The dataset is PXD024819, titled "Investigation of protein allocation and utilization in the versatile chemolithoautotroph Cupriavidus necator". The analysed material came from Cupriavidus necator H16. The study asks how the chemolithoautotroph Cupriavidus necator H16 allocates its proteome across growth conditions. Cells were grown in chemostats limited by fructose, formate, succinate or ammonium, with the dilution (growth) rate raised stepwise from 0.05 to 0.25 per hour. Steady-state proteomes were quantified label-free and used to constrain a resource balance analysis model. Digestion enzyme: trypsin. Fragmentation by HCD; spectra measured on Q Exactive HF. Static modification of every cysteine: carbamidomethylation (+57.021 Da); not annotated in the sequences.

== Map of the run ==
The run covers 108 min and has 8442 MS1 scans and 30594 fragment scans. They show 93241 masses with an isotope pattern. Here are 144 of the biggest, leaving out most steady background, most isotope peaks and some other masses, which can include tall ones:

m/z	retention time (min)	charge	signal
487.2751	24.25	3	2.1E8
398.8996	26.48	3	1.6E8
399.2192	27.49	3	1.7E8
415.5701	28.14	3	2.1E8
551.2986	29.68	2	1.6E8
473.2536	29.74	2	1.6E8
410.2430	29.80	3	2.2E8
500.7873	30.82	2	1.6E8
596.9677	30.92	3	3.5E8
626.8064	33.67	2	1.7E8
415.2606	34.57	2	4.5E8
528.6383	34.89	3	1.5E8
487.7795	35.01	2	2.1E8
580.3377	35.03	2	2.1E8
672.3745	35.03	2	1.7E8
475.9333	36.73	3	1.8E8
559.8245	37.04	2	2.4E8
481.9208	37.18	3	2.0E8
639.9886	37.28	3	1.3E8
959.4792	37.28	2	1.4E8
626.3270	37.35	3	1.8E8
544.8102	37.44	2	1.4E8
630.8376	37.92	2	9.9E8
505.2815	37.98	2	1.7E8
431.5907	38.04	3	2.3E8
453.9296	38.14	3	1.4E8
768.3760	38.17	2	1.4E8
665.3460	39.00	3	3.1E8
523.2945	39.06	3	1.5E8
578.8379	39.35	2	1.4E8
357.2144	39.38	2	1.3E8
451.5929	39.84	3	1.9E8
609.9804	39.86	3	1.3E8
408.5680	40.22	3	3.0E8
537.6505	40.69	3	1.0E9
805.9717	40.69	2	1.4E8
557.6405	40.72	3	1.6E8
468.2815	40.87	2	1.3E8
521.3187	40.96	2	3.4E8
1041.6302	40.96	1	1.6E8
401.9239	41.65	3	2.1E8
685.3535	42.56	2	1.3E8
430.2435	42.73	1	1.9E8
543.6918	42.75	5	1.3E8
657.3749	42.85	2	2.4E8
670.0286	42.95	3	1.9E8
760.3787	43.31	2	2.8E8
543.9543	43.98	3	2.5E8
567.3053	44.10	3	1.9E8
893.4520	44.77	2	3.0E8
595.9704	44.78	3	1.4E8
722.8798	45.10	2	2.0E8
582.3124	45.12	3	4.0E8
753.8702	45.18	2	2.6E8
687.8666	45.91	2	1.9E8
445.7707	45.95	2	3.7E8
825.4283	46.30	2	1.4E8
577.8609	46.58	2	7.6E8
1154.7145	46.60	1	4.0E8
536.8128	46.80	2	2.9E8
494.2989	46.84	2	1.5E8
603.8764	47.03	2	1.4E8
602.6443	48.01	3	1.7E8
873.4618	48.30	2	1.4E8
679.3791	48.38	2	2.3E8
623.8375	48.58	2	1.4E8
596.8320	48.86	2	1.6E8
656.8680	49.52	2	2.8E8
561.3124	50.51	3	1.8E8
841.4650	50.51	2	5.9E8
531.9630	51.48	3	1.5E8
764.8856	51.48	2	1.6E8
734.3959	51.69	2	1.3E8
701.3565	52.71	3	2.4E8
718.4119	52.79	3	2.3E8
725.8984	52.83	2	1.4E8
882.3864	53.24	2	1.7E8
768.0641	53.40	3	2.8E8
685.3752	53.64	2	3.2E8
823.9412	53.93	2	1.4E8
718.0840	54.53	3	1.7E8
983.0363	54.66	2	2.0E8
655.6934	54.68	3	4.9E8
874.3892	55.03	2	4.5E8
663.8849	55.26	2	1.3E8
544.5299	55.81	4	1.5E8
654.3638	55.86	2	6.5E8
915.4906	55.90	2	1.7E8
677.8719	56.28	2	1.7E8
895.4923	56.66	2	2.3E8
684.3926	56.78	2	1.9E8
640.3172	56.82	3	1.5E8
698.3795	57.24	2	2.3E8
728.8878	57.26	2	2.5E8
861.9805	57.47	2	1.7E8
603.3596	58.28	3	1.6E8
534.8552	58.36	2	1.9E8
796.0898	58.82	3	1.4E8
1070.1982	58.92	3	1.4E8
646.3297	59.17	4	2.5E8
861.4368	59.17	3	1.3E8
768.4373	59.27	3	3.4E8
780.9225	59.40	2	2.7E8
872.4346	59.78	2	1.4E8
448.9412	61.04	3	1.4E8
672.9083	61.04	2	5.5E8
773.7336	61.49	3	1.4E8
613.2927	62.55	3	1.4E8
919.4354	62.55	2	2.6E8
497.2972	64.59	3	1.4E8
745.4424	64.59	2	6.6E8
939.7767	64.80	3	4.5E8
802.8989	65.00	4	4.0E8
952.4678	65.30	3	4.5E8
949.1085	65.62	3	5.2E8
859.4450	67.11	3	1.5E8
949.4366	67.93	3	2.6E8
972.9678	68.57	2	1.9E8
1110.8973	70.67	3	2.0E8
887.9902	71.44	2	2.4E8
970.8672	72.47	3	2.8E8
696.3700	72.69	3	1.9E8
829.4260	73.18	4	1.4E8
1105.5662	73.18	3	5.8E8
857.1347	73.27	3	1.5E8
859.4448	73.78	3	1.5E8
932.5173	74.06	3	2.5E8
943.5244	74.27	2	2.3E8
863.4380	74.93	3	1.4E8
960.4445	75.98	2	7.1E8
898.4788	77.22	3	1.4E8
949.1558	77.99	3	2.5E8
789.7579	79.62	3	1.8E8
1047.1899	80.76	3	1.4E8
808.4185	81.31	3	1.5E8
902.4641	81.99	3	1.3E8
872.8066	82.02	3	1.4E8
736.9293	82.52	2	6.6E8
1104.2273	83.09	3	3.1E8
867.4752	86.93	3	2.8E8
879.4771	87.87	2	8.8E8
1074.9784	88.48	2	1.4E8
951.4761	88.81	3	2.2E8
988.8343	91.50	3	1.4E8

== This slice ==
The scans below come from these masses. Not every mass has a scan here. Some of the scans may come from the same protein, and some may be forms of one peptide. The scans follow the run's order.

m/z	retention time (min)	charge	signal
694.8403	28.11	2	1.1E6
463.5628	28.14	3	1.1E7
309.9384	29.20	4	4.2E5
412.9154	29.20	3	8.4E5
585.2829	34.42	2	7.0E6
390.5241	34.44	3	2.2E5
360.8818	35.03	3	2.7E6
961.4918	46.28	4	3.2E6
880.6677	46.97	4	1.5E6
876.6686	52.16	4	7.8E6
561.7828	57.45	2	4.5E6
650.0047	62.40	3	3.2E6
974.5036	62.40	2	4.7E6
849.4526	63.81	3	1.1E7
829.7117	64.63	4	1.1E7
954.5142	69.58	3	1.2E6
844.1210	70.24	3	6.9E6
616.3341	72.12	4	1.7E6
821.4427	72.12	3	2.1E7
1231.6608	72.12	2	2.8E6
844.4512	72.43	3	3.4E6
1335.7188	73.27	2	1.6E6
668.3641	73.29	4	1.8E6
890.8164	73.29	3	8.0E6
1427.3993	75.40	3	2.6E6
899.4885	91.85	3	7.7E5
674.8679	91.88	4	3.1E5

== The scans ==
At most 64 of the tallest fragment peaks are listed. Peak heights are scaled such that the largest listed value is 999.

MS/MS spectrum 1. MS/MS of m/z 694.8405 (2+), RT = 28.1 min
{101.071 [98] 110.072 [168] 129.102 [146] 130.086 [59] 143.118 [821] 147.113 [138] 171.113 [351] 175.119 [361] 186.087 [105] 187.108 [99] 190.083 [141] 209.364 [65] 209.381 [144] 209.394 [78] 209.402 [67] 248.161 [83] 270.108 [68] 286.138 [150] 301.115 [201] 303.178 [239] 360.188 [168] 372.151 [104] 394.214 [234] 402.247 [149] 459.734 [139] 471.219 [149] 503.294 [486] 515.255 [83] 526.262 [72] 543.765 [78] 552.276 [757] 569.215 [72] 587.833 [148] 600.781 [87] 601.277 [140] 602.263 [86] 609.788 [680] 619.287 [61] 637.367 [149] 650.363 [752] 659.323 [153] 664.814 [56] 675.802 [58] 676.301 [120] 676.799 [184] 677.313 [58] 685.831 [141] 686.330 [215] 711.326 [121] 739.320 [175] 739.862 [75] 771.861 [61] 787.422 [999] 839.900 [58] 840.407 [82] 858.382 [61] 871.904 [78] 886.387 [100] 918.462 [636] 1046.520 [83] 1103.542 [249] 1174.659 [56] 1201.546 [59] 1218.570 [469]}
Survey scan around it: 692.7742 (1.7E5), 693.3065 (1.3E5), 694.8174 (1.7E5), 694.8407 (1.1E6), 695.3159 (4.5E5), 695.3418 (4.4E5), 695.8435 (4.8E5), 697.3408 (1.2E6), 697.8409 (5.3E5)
Proposed peptides: {"AVDGQMHFTVQR": 0.99}
Source protein: UDP-N-acetylmuramate--L-alanine ligase (murC, Q0K6M5)
Fragment assignments: 787.422 (y6), 143.118 (a2), 552.276 (y9(2+)), 650.363 (y5), 609.788 (y10(2+)), 918.462 (y7), 503.294 (y4), 1218.570 (y10), 175.119 (y1), 171.113 (b2), 1103.542 (y9), 303.178 (y2), 394.214 (y6(2+)), 686.330 (p-NH3(2+)), 301.115 (DGQ internal), 739.320 (b7), 110.072 (Imm-H), 659.323 (y11(2+)), 286.138 (b3), 402.247 (y3), 471.219 (b5), 685.831 (p-H2O(2+)), 601.277 (y10-NH3(2+)), 459.734 (y7(2+)), 711.326 (a7), 186.087 (GQ internal), 886.387 (b8), 101.071 (Imm-Q), 600.781 (y10-H2O(2+)), 602.263 (b6), 1046.520 (y8), 515.255 (y8-NH3(2+)), 1201.546 (y10-NH3)

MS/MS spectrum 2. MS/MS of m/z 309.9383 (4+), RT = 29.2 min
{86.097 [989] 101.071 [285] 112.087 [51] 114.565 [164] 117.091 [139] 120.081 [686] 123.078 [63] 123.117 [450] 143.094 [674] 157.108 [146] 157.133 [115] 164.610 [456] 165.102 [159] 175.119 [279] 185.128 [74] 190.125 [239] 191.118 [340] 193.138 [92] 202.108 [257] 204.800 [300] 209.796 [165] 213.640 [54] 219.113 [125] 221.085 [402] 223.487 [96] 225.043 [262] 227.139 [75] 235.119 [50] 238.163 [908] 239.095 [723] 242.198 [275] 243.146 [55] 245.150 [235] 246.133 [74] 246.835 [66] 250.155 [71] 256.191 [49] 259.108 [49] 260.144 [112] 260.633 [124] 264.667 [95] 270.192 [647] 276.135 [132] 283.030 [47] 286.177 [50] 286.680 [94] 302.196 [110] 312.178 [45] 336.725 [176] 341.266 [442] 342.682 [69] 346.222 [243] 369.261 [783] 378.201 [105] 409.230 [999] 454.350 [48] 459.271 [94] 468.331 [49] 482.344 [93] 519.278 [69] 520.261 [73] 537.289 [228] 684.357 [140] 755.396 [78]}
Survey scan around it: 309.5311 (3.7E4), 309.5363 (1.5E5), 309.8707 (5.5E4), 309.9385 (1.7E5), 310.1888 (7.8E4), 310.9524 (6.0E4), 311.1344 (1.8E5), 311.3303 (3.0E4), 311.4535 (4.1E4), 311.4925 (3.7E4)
Proposed peptides: {"RLVLAFQPHR": 0.99}
Source protein: UDP-N-acetylmuramate--L-alanine ligase (murC, Q0K6M5)
Fragment assignments: 409.230 (y3), 86.097 (Imm-L/I), 369.261 (b3), 120.081 (Imm-F), 270.192 (b2), 341.266 (a3), 191.118 (AF-CO internal), 101.071 (Imm-Q), 175.119 (y1), 242.198 (a2), 537.289 (y4), 157.108 (y1-H2O), 684.357 (y5), 276.135 (FQ internal), 219.113 (AF internal), 260.633 (y4-NH3(2+)), 157.133 (LA-CO internal), 378.201 (y6(2+)), 482.344 (b4), 755.396 (y6), 185.128 (LA internal), 520.261 (y4-NH3), 342.682 (y5(2+)), 519.278 (y4-H2O), 112.087 (Imm-R-NH3), 235.119 (PH internal), 454.350 (a4), 312.178 (y2)

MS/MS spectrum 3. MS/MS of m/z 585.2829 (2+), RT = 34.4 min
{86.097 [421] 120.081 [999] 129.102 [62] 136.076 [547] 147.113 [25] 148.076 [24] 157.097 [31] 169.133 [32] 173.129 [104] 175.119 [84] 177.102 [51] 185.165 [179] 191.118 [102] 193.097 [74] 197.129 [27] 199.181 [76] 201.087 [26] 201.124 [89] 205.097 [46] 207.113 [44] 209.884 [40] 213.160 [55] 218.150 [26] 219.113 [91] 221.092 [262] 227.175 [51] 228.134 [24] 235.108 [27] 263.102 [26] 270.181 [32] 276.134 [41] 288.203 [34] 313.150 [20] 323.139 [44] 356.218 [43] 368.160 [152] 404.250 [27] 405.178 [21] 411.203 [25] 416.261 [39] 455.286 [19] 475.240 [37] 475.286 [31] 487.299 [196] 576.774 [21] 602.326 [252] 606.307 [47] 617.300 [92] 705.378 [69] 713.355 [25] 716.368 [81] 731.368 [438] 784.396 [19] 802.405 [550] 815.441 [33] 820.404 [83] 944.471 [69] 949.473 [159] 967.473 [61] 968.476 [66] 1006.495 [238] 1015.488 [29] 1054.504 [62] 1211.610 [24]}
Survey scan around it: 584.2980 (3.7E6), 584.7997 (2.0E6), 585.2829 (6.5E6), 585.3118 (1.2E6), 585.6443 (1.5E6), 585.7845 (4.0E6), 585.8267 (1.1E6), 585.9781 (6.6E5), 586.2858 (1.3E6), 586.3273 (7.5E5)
Proposed peptides: {"YGFAEDAQIR": 0.99}
Source protein: UDP-N-acetylmuramate--L-alanine ligase (murC, Q0K6M5)
Fragment assignments: 120.081 (Imm-F), 802.405 (y7), 136.076 (Imm-Y), 731.368 (y6), 86.097 (Imm-L/I), 221.092 (b2), 602.326 (y5), 1006.495 (y9), 487.299 (y4), 949.473 (y8), 368.160 (b3), 191.118 (FA-CO internal), 219.113 (FA internal), 175.119 (y1), 193.097 (a2), 177.102 (GF-CO internal), 205.097 (GF internal), 276.134 (GFA internal), 416.261 (y3), 475.240 (y8(2+)), 288.203 (y2), 201.087 (AE internal), 713.355 (y6-H2O), 576.774 (p-NH3(2+)), 405.178 (GFAE internal), 784.396 (y7-H2O)
Another precursor seems to contribute: LSFDTEASVAK (2+), giving 147.113 (y1), 201.124 (b2), 218.150 (y2), 404.250 (y4), 475.286 (y5), 705.378 (y7), 820.404 (y8), 967.473 (y9), 1054.504 (y10)

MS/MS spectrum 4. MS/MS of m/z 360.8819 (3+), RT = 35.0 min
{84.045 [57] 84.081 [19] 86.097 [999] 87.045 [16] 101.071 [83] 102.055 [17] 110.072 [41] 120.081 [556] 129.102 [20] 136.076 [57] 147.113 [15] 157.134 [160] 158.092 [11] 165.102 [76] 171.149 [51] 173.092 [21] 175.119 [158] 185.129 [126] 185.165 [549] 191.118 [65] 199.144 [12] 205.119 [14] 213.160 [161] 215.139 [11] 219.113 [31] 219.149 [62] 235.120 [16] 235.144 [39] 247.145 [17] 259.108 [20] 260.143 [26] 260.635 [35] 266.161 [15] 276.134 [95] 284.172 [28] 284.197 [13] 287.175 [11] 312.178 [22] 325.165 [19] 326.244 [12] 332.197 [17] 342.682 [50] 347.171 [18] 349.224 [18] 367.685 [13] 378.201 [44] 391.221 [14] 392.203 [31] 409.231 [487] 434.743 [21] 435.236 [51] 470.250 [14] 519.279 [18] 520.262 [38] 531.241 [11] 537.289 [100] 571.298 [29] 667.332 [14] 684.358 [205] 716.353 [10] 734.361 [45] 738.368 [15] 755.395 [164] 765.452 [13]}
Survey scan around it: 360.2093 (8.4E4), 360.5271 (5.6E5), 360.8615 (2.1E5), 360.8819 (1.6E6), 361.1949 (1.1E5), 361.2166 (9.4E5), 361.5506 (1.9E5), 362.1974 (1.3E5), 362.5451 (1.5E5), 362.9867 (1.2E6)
Compared with scan 2, this peptide measures about 156.10 Da lighter. The peaks in common include scan 2's y1, y2, y3, y4, y5, y5(2+), y6 and y6(2+). Moved by the same mass: that scan's b3 to 213.160 (b2 here), b4 to 326.244 (b3 here).
Proposed peptides: {"LVLAFQPHR": 0.99}
Source protein: UDP-N-acetylmuramate--L-alanine ligase (murC, Q0K6M5)
Fragment assignments: 86.097 (Imm-L/I), 120.081 (Imm-F), 185.165 (a2), 409.231 (y3), 684.358 (y5), 755.395 (y6), 213.160 (b2), 157.134 (LA-CO internal), 175.119 (y1), 185.129 (LA internal), 537.289 (y4), 276.134 (FQ internal), 101.071 (Imm-Q), 191.118 (AF-CO internal), 84.045 (Imm-Q-NH3), 342.682 (y5(2+)), 378.201 (y6(2+)), 110.072 (Imm-H), 520.262 (y4-NH3), 260.635 (y4-NH3(2+)), 392.203 (y3-NH3), 219.113 (AF internal), 312.178 (y2), 434.743 (y7(2+)), 519.279 (y4-H2O), 347.171 (AFQ internal), 332.197 (LAF internal), 235.120 (PH internal), 738.368 (y6-NH3), 205.119 (y3(2+)), 391.221 (y3-H2O), 667.332 (y5-NH3), 284.197 (VLA internal), 326.244 (b3), 158.092 (y1-NH3)

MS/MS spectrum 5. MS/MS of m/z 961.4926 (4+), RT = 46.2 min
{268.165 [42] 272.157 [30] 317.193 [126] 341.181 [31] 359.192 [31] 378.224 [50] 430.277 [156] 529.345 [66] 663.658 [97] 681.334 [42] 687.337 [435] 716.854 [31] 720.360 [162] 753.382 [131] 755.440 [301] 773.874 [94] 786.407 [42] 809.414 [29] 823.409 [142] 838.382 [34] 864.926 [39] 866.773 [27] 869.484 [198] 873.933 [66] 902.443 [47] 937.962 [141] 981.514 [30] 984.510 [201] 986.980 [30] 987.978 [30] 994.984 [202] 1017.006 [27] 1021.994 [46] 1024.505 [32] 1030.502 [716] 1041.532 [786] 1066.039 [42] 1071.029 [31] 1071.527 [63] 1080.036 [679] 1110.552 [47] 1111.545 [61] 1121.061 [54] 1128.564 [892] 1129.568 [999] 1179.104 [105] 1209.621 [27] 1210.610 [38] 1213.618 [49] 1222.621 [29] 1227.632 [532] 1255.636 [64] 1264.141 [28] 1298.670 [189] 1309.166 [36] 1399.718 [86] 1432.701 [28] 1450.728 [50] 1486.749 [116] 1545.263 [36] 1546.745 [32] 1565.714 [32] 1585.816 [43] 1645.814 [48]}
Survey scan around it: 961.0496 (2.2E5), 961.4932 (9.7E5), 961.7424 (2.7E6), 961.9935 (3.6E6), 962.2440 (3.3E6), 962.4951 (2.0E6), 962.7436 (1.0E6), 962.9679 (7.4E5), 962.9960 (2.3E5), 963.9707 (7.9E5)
Proposed peptides: {"LASLGATVMHGHDAANVTGANAVVVSTAVSGDNPEVLAAR": 0.99}
Source protein: UDP-N-acetylmuramate--L-alanine ligase (murC, Q0K6M5)
Fragment assignments: 1129.568 (b24(2+)), 1128.564 (y11), 1041.532 (y10), 1030.502 (b22(2+)), 1080.036 (b23(2+)), 1227.632 (y12), 687.337 (b22(3+)), 755.440 (y7), 994.984 (b21(2+)), 984.510 (y9), 869.484 (y8), 1298.670 (y13), 720.360 (b23(3+)), 430.277 (y4), 823.409 (b17(2+)), 937.962 (b20(2+)), 753.382 (b24(3+)), 317.193 (y3), 1486.749 (y15), 1179.104 (b25(2+)), 663.658 (b21(3+)), 773.874 (b16(2+)), 1399.718 (y14), 873.933 (b18(2+)), 529.345 (y5), 1071.527 (b23-NH3(2+)), 1111.545 (y11-NH3), 1121.061 (b24-NH3(2+)), 378.224 (y7(2+)), 1213.618 (b26-H2O(2+)), 1645.814 (b17), 902.443 (b19(2+)), 1110.552 (y11-H2O), 1021.994 (b22-NH3(2+)), 1585.816 (y16), 681.334 (b14(2+)), 786.407 (b25(3+)), 864.926 (b18-H2O(2+)), 1210.610 (y12-NH3), 1024.505 (y10-NH3), 1546.745 (b16), 1071.029 (b23-H2O(2+)), 716.854 (b15(2+)), 359.192 (VSTA internal), 981.514 (b10), 272.157 (b3), 1222.621 (b26(2+)), 1264.141 (b27-H2O(2+)), 1432.701 (b15), 1209.621 (y12-H2O)

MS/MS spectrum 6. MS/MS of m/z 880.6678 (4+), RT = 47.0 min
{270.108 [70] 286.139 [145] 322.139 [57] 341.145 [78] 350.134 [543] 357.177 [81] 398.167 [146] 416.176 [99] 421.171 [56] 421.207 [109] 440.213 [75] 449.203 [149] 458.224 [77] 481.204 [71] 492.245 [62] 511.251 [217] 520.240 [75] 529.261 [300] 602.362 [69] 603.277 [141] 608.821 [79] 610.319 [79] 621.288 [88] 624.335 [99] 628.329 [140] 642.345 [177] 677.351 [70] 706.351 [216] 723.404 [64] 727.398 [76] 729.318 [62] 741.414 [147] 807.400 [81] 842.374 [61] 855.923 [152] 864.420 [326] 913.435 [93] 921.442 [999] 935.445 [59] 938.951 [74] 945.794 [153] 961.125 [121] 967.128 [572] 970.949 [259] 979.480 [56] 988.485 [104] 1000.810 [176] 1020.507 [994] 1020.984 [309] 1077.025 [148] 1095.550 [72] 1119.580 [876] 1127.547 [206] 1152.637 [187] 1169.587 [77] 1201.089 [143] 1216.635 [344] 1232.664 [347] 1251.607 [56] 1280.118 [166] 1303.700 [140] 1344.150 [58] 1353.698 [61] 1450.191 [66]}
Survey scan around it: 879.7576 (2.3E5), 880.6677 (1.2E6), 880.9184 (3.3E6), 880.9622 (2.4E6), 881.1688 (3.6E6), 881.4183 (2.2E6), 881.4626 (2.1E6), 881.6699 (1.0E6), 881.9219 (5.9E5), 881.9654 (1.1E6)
Proposed peptides: {"YGEVATPDGAGTFTLVDDYGHHPVEM[+15.9949]AATLAAAR": 0.99}
Source protein: UDP-N-acetylmuramate--L-alanine ligase (murC, Q0K6M5)
Fragment assignments: 1020.507 (y10), 1119.580 (y11), 967.128 (y28(3+)), 350.134 (b3), 1216.635 (y12), 970.949 (y18(2+)), 1127.547 (y21(2+)), 1152.637 (y12-CH4SO), 1000.810 (y29(3+)), 1280.118 (y24(2+)), 855.923 (y16(2+)), 449.203 (b4), 1077.025 (y20(2+)), 398.167 (PDGAG internal), 286.139 (GEV internal), 1201.089 (y22(2+)), 603.277 (b6-H2O), 421.207 (a4), 913.435 (y17(2+)), 621.288 (b6), 357.177 (GEVA internal), 608.821 (y12(2+)), 341.145 (PDGA internal), 520.240 (b5), 938.951 (y18-CH4SO(2+)), 1095.550 (y21-CH4SO(2+)), 677.351 (y13(2+)), 270.108 (PDG internal), 602.362 (y6), 1450.191 (y28(2+)), 492.245 (a5), 1353.698 (y13), 1344.150 (y26(2+)), 322.139 (a3), 1251.607 (y23(2+))

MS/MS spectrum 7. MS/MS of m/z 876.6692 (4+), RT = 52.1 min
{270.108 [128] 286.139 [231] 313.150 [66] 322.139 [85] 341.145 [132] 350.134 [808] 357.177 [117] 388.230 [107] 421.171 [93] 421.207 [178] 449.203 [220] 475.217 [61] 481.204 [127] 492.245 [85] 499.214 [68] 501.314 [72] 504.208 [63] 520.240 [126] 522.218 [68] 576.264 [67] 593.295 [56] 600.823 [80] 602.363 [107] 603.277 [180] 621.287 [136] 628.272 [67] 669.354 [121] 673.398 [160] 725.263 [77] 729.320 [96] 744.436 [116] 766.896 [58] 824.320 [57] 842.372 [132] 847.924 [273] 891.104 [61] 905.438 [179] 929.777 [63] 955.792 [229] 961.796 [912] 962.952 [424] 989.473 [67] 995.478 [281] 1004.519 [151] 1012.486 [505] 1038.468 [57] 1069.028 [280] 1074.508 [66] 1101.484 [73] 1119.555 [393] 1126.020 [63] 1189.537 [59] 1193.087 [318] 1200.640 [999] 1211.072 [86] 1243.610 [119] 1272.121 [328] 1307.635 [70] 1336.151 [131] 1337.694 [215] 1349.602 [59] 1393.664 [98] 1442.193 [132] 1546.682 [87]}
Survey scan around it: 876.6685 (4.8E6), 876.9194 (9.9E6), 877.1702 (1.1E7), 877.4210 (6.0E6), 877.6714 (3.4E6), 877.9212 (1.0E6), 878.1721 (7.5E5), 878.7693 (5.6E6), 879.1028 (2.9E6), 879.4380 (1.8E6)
Compared with scan 6, the neutral mass is about 15.99 Da lighter. The peaks in common include scan 6's b3, b4, b5, b6 and y6. Shifted by that mass, divided by the ion's charge: that scan's y10 to 1004.519, y12 to 1200.640, y12(2+) to 600.823, y13 to 1337.694, y13(2+) to 669.354.
Proposed peptides: {"YGEVATPDGAGTFTLVDDYGHHPVEMAATLAAAR": 0.99}
Source protein: UDP-N-acetylmuramate--L-alanine ligase (murC, Q0K6M5)
Fragment assignments: 1200.640 (y12), 961.796 (y28(3+)), 350.134 (b3), 1012.486 (y19(2+)), 962.952 (y18(2+)), 1119.555 (y21(2+)), 1272.121 (y24(2+)), 1193.087 (y22(2+)), 995.478 (y29(3+)), 1069.028 (y20(2+)), 847.924 (y16(2+)), 286.139 (GEV internal), 449.203 (b4), 1337.694 (y13), 603.277 (b6-H2O), 905.438 (y17(2+)), 421.207 (a4), 673.398 (y7), 1004.519 (y10), 621.287 (b6), 341.145 (PDGA internal), 1442.193 (y28(2+)), 1336.151 (y26(2+)), 270.108 (PDG internal), 520.240 (b5), 669.354 (y13(2+)), 1243.610 (y23(2+)), 357.177 (GEVA internal), 744.436 (y8), 388.230 (y4), 602.363 (y6), 1393.664 (y27(2+)), 492.245 (a5), 322.139 (a3), 600.823 (y12(2+)), 1101.484 (b12-H2O), 501.314 (y5), 1307.635 (y25(2+)), 499.214 (PDGAGT internal), 891.104 (y26(3+)), 1349.602 (b14-H2O), 593.295 (a6)

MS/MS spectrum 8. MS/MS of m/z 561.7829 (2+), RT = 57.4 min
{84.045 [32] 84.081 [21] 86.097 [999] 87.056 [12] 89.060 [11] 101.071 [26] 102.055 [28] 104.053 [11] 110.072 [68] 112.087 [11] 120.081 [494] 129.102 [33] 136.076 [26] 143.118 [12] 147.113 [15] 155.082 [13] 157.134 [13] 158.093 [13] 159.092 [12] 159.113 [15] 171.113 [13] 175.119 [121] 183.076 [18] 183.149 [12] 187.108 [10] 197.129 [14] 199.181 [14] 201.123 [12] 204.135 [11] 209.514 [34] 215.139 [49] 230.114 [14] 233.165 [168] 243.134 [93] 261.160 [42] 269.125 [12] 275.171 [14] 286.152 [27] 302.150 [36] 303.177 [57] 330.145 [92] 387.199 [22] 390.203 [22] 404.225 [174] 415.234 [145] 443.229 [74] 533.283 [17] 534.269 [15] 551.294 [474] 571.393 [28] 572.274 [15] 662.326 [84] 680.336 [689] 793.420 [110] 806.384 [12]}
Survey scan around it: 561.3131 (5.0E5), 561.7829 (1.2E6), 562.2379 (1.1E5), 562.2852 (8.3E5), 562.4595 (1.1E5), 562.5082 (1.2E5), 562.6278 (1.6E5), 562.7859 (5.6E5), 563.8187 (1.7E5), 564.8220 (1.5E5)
Proposed peptides: {"[-17.0265]-QAFIEFTQR": 0.99}
Source protein: UDP-N-acetylmuramate--L-alanine ligase (murC, Q0K6M5)
Fragment assignments: 86.097 (Imm-L/I), 680.336 (y5), 120.081 (Imm-F), 551.294 (y4), 404.225 (y3), 233.165 (FI-CO internal), 415.234 (a4), 175.119 (y1), 793.420 (y6), 243.134 (IE internal), 330.145 (b3), 662.326 (y5-H2O), 443.229 (b4), 303.177 (y2), 215.139 (IE-CO internal), 261.160 (FI internal), 302.150 (a3), 84.045 (a1), 102.055 (Imm-E), 286.152 (y2-NH3), 101.071 (Imm-Q), 390.203 (FIE internal), 387.199 (y3-NH3), 183.076 (b2), 533.283 (y4-H2O), 572.274 (b5), 534.269 (y4-NH3), 230.114 (TQ internal), 155.082 (a2), 158.093 (y1-NH3), 112.087 (Imm-R-NH3)

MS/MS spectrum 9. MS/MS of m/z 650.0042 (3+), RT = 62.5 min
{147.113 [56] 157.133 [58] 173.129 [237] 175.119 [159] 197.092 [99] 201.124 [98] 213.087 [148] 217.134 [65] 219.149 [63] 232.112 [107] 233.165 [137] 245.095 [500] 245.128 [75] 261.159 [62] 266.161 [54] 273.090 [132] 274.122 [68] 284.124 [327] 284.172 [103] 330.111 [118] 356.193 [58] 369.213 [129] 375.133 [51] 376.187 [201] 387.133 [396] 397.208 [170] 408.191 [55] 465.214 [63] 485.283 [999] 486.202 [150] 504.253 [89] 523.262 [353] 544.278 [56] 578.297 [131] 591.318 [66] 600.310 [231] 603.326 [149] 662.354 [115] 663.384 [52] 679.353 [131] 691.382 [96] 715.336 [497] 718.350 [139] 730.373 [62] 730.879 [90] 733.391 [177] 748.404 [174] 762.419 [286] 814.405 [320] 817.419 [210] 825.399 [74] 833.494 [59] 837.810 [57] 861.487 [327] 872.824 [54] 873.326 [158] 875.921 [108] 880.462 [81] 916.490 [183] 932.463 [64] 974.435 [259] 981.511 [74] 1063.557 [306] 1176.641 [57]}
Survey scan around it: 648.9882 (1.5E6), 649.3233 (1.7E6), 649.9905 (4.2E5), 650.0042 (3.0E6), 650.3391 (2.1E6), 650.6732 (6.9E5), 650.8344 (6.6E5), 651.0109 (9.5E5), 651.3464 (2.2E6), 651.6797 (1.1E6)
Proposed peptides: {"LPFYGIAVLCVDDPNVR": 0.99}
Source protein: UDP-N-acetylmuramate--L-alanine ligase (murC, Q0K6M5)
Fragment assignments: 485.283 (y4), 715.336 (y6), 861.487 (b8), 814.405 (y7), 762.419 (b7), 974.435 (y8), 600.310 (y5), 175.119 (y1), 578.297 (b5), 691.382 (b6), 465.214 (PFYG internal), 833.494 (a8), 408.191 (PFY internal), 663.384 (a6), 375.133 (CVD internal)

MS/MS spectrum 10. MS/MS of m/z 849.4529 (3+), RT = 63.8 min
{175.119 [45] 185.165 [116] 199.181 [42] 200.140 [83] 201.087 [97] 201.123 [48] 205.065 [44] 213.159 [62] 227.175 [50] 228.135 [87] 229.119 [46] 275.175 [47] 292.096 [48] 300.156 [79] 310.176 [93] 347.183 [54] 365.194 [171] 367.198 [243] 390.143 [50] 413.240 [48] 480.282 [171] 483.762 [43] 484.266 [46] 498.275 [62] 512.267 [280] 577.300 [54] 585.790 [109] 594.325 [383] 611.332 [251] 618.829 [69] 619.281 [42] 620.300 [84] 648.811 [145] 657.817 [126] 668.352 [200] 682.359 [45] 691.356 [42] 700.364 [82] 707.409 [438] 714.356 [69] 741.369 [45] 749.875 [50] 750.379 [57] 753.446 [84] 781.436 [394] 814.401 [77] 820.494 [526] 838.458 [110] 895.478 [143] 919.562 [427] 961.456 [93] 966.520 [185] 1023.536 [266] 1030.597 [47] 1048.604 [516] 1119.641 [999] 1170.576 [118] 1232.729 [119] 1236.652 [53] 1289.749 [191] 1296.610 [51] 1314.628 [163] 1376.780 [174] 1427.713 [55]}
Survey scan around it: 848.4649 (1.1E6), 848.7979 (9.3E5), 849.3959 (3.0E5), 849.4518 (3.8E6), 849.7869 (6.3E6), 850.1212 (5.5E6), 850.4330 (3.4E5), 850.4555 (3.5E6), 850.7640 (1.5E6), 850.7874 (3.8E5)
Proposed peptides: {"NIHFVGIGGAGM[+15.9949]SGIAEVLLNLGYK": 0.99}
Source protein: UDP-N-acetylmuramate--L-alanine ligase (murC, Q0K6M5)
Fragment assignments: 1119.641 (y10), 820.494 (y7), 1048.604 (y9), 707.409 (y6), 919.562 (y8), 781.436 (b7), 594.325 (y5), 512.267 (b4), 1023.536 (b11), 611.332 (b5), 367.198 (y3), 668.352 (b6), 1289.749 (y12), 966.520 (b10), 1376.780 (y13), 365.194 (b3), 480.282 (y4), 1314.628 (b14), 648.811 (b14-H2O(2+)), 895.478 (b9), 657.817 (b14(2+)), 1232.729 (y11), 1170.576 (b12), 185.165 (VL-CO internal), 838.458 (b8), 585.790 (b12(2+)), 201.087 (AE internal), 310.176 (y2), 228.135 (b2), 620.300 (b13-H2O(2+)), 753.446 (a7), 200.140 (a2), 300.156 (AEV internal), 814.401 (b17(2+)), 714.356 (b15(2+)), 213.159 (VL internal), 750.379 (b16(2+)+i), 1427.713 (b15), 577.300 (y5-NH3), 347.183 (b3-H2O), 1296.610 (b14-H2O), 227.175 (LL internal), 749.875 (b16(2+)), 413.240 (IAEV internal), 292.096 (GM[+15.9949]S internal), 201.123 (EV-CO internal), 1030.597 (y9-H2O), 229.119 (EV internal), 484.266 (a4), 741.369 (b16-NH3(2+)), 205.065 (GM[+15.9949] internal), 483.762 (b10(2+)), 199.181 (LL-CO internal)

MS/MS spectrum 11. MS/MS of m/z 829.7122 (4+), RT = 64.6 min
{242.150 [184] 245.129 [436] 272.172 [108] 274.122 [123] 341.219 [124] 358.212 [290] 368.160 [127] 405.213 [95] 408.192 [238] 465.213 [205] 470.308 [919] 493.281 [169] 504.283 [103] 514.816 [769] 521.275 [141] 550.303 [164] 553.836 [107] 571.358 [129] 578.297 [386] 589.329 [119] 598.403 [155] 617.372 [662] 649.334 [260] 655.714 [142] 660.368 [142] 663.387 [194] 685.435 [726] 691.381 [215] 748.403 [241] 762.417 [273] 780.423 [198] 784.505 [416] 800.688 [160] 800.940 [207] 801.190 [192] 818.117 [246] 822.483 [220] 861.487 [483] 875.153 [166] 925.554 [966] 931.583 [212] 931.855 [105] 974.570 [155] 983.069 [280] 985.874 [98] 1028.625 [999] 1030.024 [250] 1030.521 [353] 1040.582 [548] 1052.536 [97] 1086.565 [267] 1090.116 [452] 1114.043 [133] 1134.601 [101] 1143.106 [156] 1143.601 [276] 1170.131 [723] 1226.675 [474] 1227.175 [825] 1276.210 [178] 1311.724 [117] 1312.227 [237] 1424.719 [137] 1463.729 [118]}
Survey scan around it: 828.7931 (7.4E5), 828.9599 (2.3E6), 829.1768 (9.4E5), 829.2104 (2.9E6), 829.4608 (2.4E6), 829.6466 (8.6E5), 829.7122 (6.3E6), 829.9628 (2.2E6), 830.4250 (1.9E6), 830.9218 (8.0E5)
Proposed peptides: {"LPFYGIAVLCVDDPNVREILPFVSKPVVR isolated at M+3": 0.98}
Source protein: UDP-N-acetylmuramate--L-alanine ligase (murC, Q0K6M5)
Fragment assignments: 1028.625 (y9), 925.554 (y16(2+)), 470.308 (y4), 1227.175 (y21(2+)+i), 514.816 (y9(2+)), 685.435 (y6), 1170.131 (y20(2+)), 617.372 (y16(3+)), 1040.582 (y18(2+)), 861.487 (b8), 1226.675 (y21(2+)), 1090.116 (y19(2+)), 245.129 (PF internal), 784.505 (y7), 578.297 (b5), 1030.521 (b18(2+)+i), 358.212 (b3), 983.069 (y17(2+)), 1143.601 (b20(2+)+i), 762.417 (b7), 1086.565 (b19(2+)), 649.334 (PFYGIA internal), 1030.024 (b18(2+)), 818.117 (y21(3+)), 408.192 (PFY internal), 1312.227 (y23(2+)+i), 691.381 (b6), 800.940 (y28(4+)+i), 465.213 (PFYG internal), 780.423 (y20(3+)), 663.387 (a6), 801.190 (y28(4+)+2i), 242.150 (GIA internal), 1276.210 (y22(2+)), 493.281 (a4), 550.303 (a5), 800.688 (y28(4+)), 1143.106 (b20(2+)), 598.403 (y5), 974.570 (b9), 655.714 (y17(3+)), 521.275 (b4), 571.358 (y10(2+)), 368.160 (FYG internal), 341.219 (GIAV internal), 274.122 (LC internal), 1463.729 (b13), 1311.724 (y23(2+)), 1134.601 (b10), 985.874 (y26(3+)), 405.213 (YGIA internal)

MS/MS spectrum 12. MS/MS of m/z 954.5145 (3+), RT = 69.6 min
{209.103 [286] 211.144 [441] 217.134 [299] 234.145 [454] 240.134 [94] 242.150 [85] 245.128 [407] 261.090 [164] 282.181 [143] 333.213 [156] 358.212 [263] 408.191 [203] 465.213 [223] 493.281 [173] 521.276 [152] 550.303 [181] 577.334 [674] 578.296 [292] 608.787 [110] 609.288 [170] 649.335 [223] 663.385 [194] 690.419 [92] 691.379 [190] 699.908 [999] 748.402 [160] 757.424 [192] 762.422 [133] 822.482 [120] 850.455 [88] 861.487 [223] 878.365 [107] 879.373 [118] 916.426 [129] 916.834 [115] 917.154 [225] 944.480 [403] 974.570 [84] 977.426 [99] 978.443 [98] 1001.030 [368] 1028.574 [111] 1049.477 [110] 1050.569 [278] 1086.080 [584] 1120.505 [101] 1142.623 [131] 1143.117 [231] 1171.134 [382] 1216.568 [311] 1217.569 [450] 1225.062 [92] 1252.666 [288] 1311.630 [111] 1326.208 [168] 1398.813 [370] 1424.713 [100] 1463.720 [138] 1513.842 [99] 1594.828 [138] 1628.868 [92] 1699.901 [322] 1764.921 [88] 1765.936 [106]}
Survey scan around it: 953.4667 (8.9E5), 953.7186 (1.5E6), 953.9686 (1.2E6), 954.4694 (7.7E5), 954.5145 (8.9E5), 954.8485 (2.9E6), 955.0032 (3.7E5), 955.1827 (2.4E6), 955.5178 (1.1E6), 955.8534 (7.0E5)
Relative to scan 9, the neutral mass is about 913.53 Da heavier. The peaks in common include scan 9's b5, b6, b7 and b8. Shifted by that mass: scan 9's y4 to 1398.813 (y12 here), y5 to 1513.842 (y13 here), y6 to 1628.868 (y14 here).
Proposed peptides: {"LPFYGIAVLCVDDPNVREILPFVSK": 0.99}
Source protein: UDP-N-acetylmuramate--L-alanine ligase (murC, Q0K6M5)
Fragment assignments: 699.908 (y12(2+)), 577.334 (y5), 1086.080 (y19(2+)), 234.145 (y2), 211.144 (b2), 245.128 (PF internal), 944.480 (y16(2+)), 1171.134 (y21(2+)), 1398.813 (y12), 1001.030 (y17(2+)), 217.134 (PF-CO internal), 578.296 (b5), 1252.666 (y22(2+)), 1050.569 (y18(2+)), 358.212 (b3), 1143.117 (y20(2+)+i), 465.213 (PFYG internal), 861.487 (b8), 649.335 (PFYGIA internal), 408.191 (PFY internal), 663.385 (a6), 757.424 (y13(2+)), 691.379 (b6), 550.303 (a5), 493.281 (a4), 1326.208 (y23(2+)), 333.213 (y3), 521.276 (b4), 1463.720 (b13), 762.422 (b7), 1142.623 (y20(2+)), 1513.842 (y13), 690.419 (y6), 1628.868 (y14), 242.150 (GIA internal), 974.570 (b9)

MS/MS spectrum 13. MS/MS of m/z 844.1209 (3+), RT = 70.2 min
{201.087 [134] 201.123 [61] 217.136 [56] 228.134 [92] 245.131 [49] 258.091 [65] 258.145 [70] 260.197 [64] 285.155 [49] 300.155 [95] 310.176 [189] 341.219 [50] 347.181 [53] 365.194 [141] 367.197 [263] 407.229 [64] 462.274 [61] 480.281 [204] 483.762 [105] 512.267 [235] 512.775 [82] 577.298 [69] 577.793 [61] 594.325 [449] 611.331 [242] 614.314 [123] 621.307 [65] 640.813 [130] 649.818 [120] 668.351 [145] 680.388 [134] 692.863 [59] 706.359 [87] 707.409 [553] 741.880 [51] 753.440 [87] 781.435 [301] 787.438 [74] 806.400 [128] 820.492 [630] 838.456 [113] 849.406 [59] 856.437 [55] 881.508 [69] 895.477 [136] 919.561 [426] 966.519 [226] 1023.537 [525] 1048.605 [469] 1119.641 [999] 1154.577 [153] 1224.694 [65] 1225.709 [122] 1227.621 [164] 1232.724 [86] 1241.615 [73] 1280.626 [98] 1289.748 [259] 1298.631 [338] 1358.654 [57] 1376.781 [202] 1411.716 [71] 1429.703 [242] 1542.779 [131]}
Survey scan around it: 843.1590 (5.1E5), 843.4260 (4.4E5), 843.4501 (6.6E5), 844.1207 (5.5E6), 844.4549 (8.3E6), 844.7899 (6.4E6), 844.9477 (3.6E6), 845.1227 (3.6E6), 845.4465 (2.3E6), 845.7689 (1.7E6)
Against scan 10, this peptide measures about 16.00 Da lighter. Shared peaks include that scan's y6, y7, y8, y9, y10, y11, y12 and y13. Moved by the same mass, divided by the ion's charge: scan 10's b12 to 1154.577, b12(2+) to 577.793, b14 to 1298.631, b14(2+) to 649.818, b15 to 1411.716.
Proposed peptides: {"NIHFVGIGGAGMSGIAEVLLNLGYK": 0.99}
Source protein: UDP-N-acetylmuramate--L-alanine ligase (murC, Q0K6M5)
Fragment assignments: 1119.641 (y10), 820.492 (y7), 707.409 (y6), 1023.537 (b11), 1048.605 (y9), 594.325 (y5), 919.561 (y8), 1298.631 (b14), 781.435 (b7), 367.197 (y3), 1289.748 (y12), 611.331 (b5), 512.267 (b4), 966.519 (b10), 480.281 (y4), 1376.781 (y13), 310.176 (y2), 1154.577 (b12), 668.351 (b6), 365.194 (b3), 895.477 (b9), 201.087 (AE internal), 640.813 (b14-H2O(2+)), 806.400 (b17(2+)), 649.818 (b14(2+)), 838.456 (b8), 483.762 (b10(2+)), 1280.626 (b14-H2O), 300.155 (AEV internal), 228.134 (b2), 706.359 (b15(2+)), 753.440 (a7), 1232.724 (y11), 1241.615 (b13), 1411.716 (b15), 258.145 (SGI internal), 577.298 (y5-NH3), 621.307 (b13(2+)), 577.793 (b12(2+)), 462.274 (y4-H2O), 347.181 (b3-H2O), 741.880 (b16(2+)), 341.219 (LLN internal), 285.155 (NLG internal)

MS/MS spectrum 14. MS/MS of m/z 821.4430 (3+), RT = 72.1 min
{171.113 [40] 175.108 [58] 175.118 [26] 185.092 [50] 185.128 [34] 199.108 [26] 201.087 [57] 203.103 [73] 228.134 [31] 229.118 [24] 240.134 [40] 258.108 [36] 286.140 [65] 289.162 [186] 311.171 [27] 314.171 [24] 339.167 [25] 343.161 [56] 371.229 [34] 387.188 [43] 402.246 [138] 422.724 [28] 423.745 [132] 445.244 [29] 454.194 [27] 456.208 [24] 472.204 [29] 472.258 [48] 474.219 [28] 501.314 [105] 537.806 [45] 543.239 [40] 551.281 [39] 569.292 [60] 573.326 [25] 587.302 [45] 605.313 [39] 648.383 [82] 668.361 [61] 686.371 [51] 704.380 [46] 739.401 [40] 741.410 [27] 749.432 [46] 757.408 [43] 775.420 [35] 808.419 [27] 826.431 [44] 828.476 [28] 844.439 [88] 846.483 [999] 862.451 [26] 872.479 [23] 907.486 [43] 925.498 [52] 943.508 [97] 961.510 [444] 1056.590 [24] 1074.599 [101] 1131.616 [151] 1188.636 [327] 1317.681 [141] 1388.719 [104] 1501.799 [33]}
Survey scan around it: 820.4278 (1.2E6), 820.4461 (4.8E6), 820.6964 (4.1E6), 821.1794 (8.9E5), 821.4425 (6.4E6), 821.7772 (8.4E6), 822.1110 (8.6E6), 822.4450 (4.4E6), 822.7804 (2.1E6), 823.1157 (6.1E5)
Proposed peptides: {"TTTTSLVASVLAEGGLDPTFVIGGR": 0.99}
Source protein: UDP-N-acetylmuramate--L-alanine ligase (murC, Q0K6M5)
Fragment assignments: 846.483 (y8), 1188.636 (y12), 289.162 (y3), 1131.616 (y11), 1317.681 (y13), 402.246 (y4), 423.745 (y8(2+)), 501.314 (y5), 1388.719 (b15), 1074.599 (b11), 943.508 (b10-H2O), 648.383 (y6), 203.103 (b2), 286.140 (b3-H2O), 175.108 (a2), 201.087 (AE internal), 343.161 (GGLD internal), 686.371 (b7-H2O), 185.092 (b2-H2O), 472.258 (y9-H2O(2+)), 749.432 (y7), 704.380 (b7), 537.806 (y10(2+)), 587.302 (b6-H2O), 387.188 (b4-H2O), 757.408 (b8-H2O), 171.113 (VA internal), 605.313 (b6), 258.108 (AEG internal), 775.420 (b8), 185.128 (LA internal), 371.229 (SLVA internal), 1501.799 (b16), 228.134 (GGL internal), 445.244 (PTFV internal), 474.219 (b5-H2O), 828.476 (y8-H2O), 175.118 (y1), 862.451 (b9), 199.108 (PT internal), 229.118 (LD internal), 1056.590 (b11-H2O), 314.171 (LAE internal)

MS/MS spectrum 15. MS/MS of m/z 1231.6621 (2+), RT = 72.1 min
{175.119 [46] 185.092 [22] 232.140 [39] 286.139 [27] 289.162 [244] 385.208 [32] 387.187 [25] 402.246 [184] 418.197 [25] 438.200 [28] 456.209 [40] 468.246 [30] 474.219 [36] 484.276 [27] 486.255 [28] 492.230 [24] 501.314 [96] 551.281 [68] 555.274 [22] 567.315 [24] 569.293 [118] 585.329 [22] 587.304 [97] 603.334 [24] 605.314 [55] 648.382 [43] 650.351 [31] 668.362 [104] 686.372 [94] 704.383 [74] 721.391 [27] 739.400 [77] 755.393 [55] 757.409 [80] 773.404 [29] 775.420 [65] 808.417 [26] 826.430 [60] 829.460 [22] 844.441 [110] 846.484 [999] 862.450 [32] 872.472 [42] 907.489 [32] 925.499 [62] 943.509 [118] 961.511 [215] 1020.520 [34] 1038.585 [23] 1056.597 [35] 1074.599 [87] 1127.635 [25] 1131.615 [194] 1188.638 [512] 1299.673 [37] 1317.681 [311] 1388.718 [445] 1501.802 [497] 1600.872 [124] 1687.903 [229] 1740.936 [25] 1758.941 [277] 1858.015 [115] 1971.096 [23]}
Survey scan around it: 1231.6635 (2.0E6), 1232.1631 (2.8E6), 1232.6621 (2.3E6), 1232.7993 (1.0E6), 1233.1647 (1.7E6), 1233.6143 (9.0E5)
The same neutral mass as scan 14, in a different charge state and at about the same time. Shared peaks include that scan's y3, y4, y5, y6, y8, y11, y12 and y13.
Proposed peptides: {"TTTTSLVASVLAEGGLDPTFVIGGR": 0.99}
Source protein: UDP-N-acetylmuramate--L-alanine ligase (murC, Q0K6M5)
Fragment assignments: 846.484 (y8), 1188.638 (y12), 1501.802 (b16), 1388.718 (b15), 1317.681 (y13), 1758.941 (y18), 289.162 (y3), 1687.903 (y17), 1131.615 (y11), 402.246 (y4), 1600.872 (y16), 943.509 (b10-H2O), 1858.015 (y19), 587.304 (b6-H2O), 501.314 (y5), 686.372 (b7-H2O), 1074.599 (b11), 757.409 (b8-H2O), 704.383 (b7), 775.420 (b8), 605.314 (b6), 175.119 (y1), 648.382 (y6), 232.140 (y2), 1299.673 (y13-H2O), 474.219 (b5-H2O), 1056.597 (b11-H2O), 862.450 (b9), 286.139 (b3-H2O), 1127.635 (b12-H2O), 387.187 (b4-H2O), 1740.936 (y18-H2O), 492.230 (b5), 1971.096 (y20), 829.460 (y8-NH3), 185.092 (b2-H2O)

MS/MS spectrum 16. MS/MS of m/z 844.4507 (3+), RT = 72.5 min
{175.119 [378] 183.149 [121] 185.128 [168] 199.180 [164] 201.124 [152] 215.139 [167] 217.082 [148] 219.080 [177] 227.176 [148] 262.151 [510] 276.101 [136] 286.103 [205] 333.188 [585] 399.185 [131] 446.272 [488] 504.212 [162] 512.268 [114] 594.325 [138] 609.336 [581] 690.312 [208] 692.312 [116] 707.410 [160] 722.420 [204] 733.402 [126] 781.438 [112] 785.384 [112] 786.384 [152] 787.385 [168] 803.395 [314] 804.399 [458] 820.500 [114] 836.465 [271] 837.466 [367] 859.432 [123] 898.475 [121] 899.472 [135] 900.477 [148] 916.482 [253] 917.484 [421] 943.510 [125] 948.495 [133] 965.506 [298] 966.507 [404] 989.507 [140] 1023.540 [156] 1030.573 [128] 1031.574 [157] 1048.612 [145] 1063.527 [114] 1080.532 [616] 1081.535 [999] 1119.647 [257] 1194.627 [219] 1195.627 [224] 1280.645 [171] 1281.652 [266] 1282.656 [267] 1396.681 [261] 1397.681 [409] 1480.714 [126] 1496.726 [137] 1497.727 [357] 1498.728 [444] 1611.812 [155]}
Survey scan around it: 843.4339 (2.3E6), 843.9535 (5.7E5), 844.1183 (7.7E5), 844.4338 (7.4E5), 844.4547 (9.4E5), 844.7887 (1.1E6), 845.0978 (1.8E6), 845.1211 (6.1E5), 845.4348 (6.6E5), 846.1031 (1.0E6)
Proposed peptides: {"NIHFVGIGGAGMSGIAEVLLNLGYK isolated at M+1": 0.90}
Source protein: UDP-N-acetylmuramate--L-alanine ligase (murC, Q0K6M5)
Fragment assignments: 966.507 (b10), 1282.656 (b14-H2O+2i), 1281.652 (b14-H2O+i), 1119.647 (y10), 1280.645 (b14-H2O), 707.410 (y6), 1031.574 (y9-NH3), 1023.540 (b11), 1611.812 (b17), 1048.612 (y9), 594.325 (y5), 948.495 (b10-H2O), 1030.573 (y9-H2O), 512.268 (b4), 820.500 (y7), 781.438 (b7)

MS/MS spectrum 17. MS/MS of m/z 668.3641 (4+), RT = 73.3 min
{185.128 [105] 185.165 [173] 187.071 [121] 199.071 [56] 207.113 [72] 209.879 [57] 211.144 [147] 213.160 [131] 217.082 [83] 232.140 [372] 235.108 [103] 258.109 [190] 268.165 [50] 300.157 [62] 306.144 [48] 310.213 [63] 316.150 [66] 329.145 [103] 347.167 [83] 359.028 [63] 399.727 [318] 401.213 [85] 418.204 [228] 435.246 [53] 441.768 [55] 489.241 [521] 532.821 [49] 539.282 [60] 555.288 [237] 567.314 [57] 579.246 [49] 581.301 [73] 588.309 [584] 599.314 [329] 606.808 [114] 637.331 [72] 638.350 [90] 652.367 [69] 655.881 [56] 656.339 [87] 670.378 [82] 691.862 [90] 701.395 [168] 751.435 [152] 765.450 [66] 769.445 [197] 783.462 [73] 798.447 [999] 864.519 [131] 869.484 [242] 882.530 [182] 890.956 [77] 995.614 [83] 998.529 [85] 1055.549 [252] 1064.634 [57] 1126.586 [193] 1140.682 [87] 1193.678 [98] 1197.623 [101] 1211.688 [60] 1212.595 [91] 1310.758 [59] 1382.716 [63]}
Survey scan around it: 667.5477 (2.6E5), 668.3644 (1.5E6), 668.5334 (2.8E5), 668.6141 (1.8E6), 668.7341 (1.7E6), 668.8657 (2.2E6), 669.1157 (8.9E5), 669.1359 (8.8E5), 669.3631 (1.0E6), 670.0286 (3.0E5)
Proposed peptides: {"VLGTVDALLLSEVYAAGEAPIVAADGR": 0.99}
Source protein: UDP-N-acetylmuramate--L-alanine ligase (murC, Q0K6M5)
Fragment assignments: 798.447 (y8), 588.309 (y6), 489.241 (y5), 232.140 (y2), 599.314 (y13(2+)), 399.727 (y8(2+)), 1055.549 (y11), 869.484 (y9), 555.288 (y12-NH3(2+)), 418.204 (y4), 769.445 (b8), 1126.586 (y12), 258.109 (AGE internal), 882.530 (b9), 185.165 (a2), 701.395 (y7), 751.435 (b8-H2O), 211.144 (PI internal), 864.519 (b9-H2O), 213.160 (b2), 187.071 (DA internal), 185.128 (AL internal), 235.108 (YA internal), 329.145 (AAGE internal), 1197.623 (y13), 1193.678 (b12-H2O), 638.350 (b7-H2O), 998.529 (y10), 995.614 (b10), 217.082 (SE internal), 347.167 (y3), 207.113 (YA-CO internal), 316.150 (TVD internal), 310.213 (PIV internal), 300.157 (DAL internal), 1211.688 (b12), 1310.758 (b13), 1064.634 (b11-H2O), 567.314 (b6-H2O), 199.071 (SE-H2O internal), 435.246 (y9(2+)), 306.144 (YAA internal)

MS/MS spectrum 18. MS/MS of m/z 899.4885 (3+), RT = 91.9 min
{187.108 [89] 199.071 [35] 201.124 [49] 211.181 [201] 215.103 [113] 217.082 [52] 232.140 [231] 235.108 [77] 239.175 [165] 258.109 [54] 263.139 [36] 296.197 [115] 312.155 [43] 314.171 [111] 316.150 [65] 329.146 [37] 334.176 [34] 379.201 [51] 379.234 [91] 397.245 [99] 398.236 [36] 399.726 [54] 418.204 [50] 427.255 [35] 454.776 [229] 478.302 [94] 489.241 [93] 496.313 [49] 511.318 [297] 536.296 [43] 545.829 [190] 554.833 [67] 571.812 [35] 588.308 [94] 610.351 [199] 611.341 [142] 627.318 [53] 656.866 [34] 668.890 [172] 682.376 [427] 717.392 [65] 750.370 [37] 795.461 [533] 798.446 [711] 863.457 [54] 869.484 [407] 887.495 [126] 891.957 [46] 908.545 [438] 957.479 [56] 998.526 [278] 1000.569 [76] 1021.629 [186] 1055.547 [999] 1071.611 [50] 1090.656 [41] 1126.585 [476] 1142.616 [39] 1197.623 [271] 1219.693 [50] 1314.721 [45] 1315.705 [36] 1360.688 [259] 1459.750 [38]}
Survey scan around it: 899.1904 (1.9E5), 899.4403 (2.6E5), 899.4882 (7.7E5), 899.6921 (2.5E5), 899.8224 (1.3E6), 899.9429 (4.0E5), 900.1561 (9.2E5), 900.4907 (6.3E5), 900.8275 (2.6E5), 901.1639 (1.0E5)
Compared with scan 17, the neutral mass is about 26.02 Da heavier. Recurring here: that scan's y6, y8, y8(2+), y9, y10, y11, y12 and y13. Shifted by that mass: scan 17's b2 to 239.175, b8 to 795.461, b9 to 908.545, b10 to 1021.629.
Proposed peptides: {"[+26.0157]-VLGTVDALLLSEVYAAGEAPIVAADGR": 0.85}
Source protein: UDP-N-acetylmuramate--L-alanine ligase (murC, Q0K6M5)
Fragment assignments: 1055.547 (y11), 798.446 (y8), 795.461 (b8), 1126.585 (y12), 908.545 (b9), 682.376 (b7), 869.484 (y9), 998.526 (y10), 1197.623 (y13), 1360.688 (y14), 232.140 (y2), 211.181 (a2), 1021.629 (b10), 239.175 (b2), 611.341 (b6), 296.197 (b3), 215.103 (VD internal), 397.245 (b4), 588.308 (y6), 478.302 (b5-H2O), 489.241 (y5), 379.234 (b4-H2O), 187.108 (VD-CO internal), 235.108 (YA internal), 316.150 (TVD internal), 258.109 (AGE internal), 399.726 (y8(2+)), 217.082 (SE internal), 418.204 (y4), 1219.693 (b12-H2O), 496.313 (b5), 201.124 (TV internal), 1090.656 (b11-H2O), 1459.750 (y15), 329.146 (AAGE internal), 263.139 (VY internal), 199.071 (SE-H2O internal), 334.176 (VYA internal)

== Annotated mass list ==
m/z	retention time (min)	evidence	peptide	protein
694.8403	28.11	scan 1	AVDGQMHFTVQR	murC
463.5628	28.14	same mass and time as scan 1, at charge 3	AVDGQMHFTVQR	murC
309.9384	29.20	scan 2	RLVLAFQPHR	murC
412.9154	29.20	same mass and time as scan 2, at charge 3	RLVLAFQPHR	murC
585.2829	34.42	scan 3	YGFAEDAQIR	murC
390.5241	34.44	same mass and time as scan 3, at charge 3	YGFAEDAQIR	murC
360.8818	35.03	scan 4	LVLAFQPHR	murC
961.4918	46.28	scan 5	LASLGATVMHGHDAANVTGANAVVVSTAVSGDNPEVLAAR	murC
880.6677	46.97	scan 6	YGEVATPDGAGTFTLVDDYGHHPVEM[+15.9949]AATLAAAR	murC
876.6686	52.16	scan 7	YGEVATPDGAGTFTLVDDYGHHPVEMAATLAAAR	murC
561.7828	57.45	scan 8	[-17.0265]-QAFIEFTQR	murC
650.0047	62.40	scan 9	LPFYGIAVLCVDDPNVR	murC
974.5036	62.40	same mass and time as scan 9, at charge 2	LPFYGIAVLCVDDPNVR	murC
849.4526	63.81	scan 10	NIHFVGIGGAGM[+15.9949]SGIAEVLLNLGYK	murC
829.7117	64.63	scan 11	LPFYGIAVLCVDDPNVREILPFVSKPVVR isolated at M+3	murC
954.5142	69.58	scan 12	LPFYGIAVLCVDDPNVREILPFVSK	murC
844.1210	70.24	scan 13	NIHFVGIGGAGMSGIAEVLLNLGYK	murC
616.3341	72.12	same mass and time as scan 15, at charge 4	TTTTSLVASVLAEGGLDPTFVIGGR	murC
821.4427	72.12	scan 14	TTTTSLVASVLAEGGLDPTFVIGGR	murC
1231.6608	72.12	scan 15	TTTTSLVASVLAEGGLDPTFVIGGR	murC
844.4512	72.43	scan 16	NIHFVGIGGAGMSGIAEVLLNLGYK isolated at M+1	murC
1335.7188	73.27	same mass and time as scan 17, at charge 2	VLGTVDALLLSEVYAAGEAPIVAADGR	murC
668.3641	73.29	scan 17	VLGTVDALLLSEVYAAGEAPIVAADGR	murC
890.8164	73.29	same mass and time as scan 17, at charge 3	VLGTVDALLLSEVYAAGEAPIVAADGR	murC
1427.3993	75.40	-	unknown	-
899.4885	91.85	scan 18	[+26.0157]-VLGTVDALLLSEVYAAGEAPIVAADGR	murC
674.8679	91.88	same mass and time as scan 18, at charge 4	[+26.0157]-VLGTVDALLLSEVYAAGEAPIVAADGR	murC

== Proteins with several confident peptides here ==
- Scans 1, 2, 3, 4, 5, 6, 7, 8, 9, 10, 11, 12, 13, 14, 15, 16, 17 and 18: 13 peptides of UDP-N-acetylmuramate--L-alanine ligase (murC, Q0K6M5). These scans cover residues 7-31, 46-85, 117-141, 198-245, 251-262, 321-354, 361-370 and 384-410 of its 477 residues.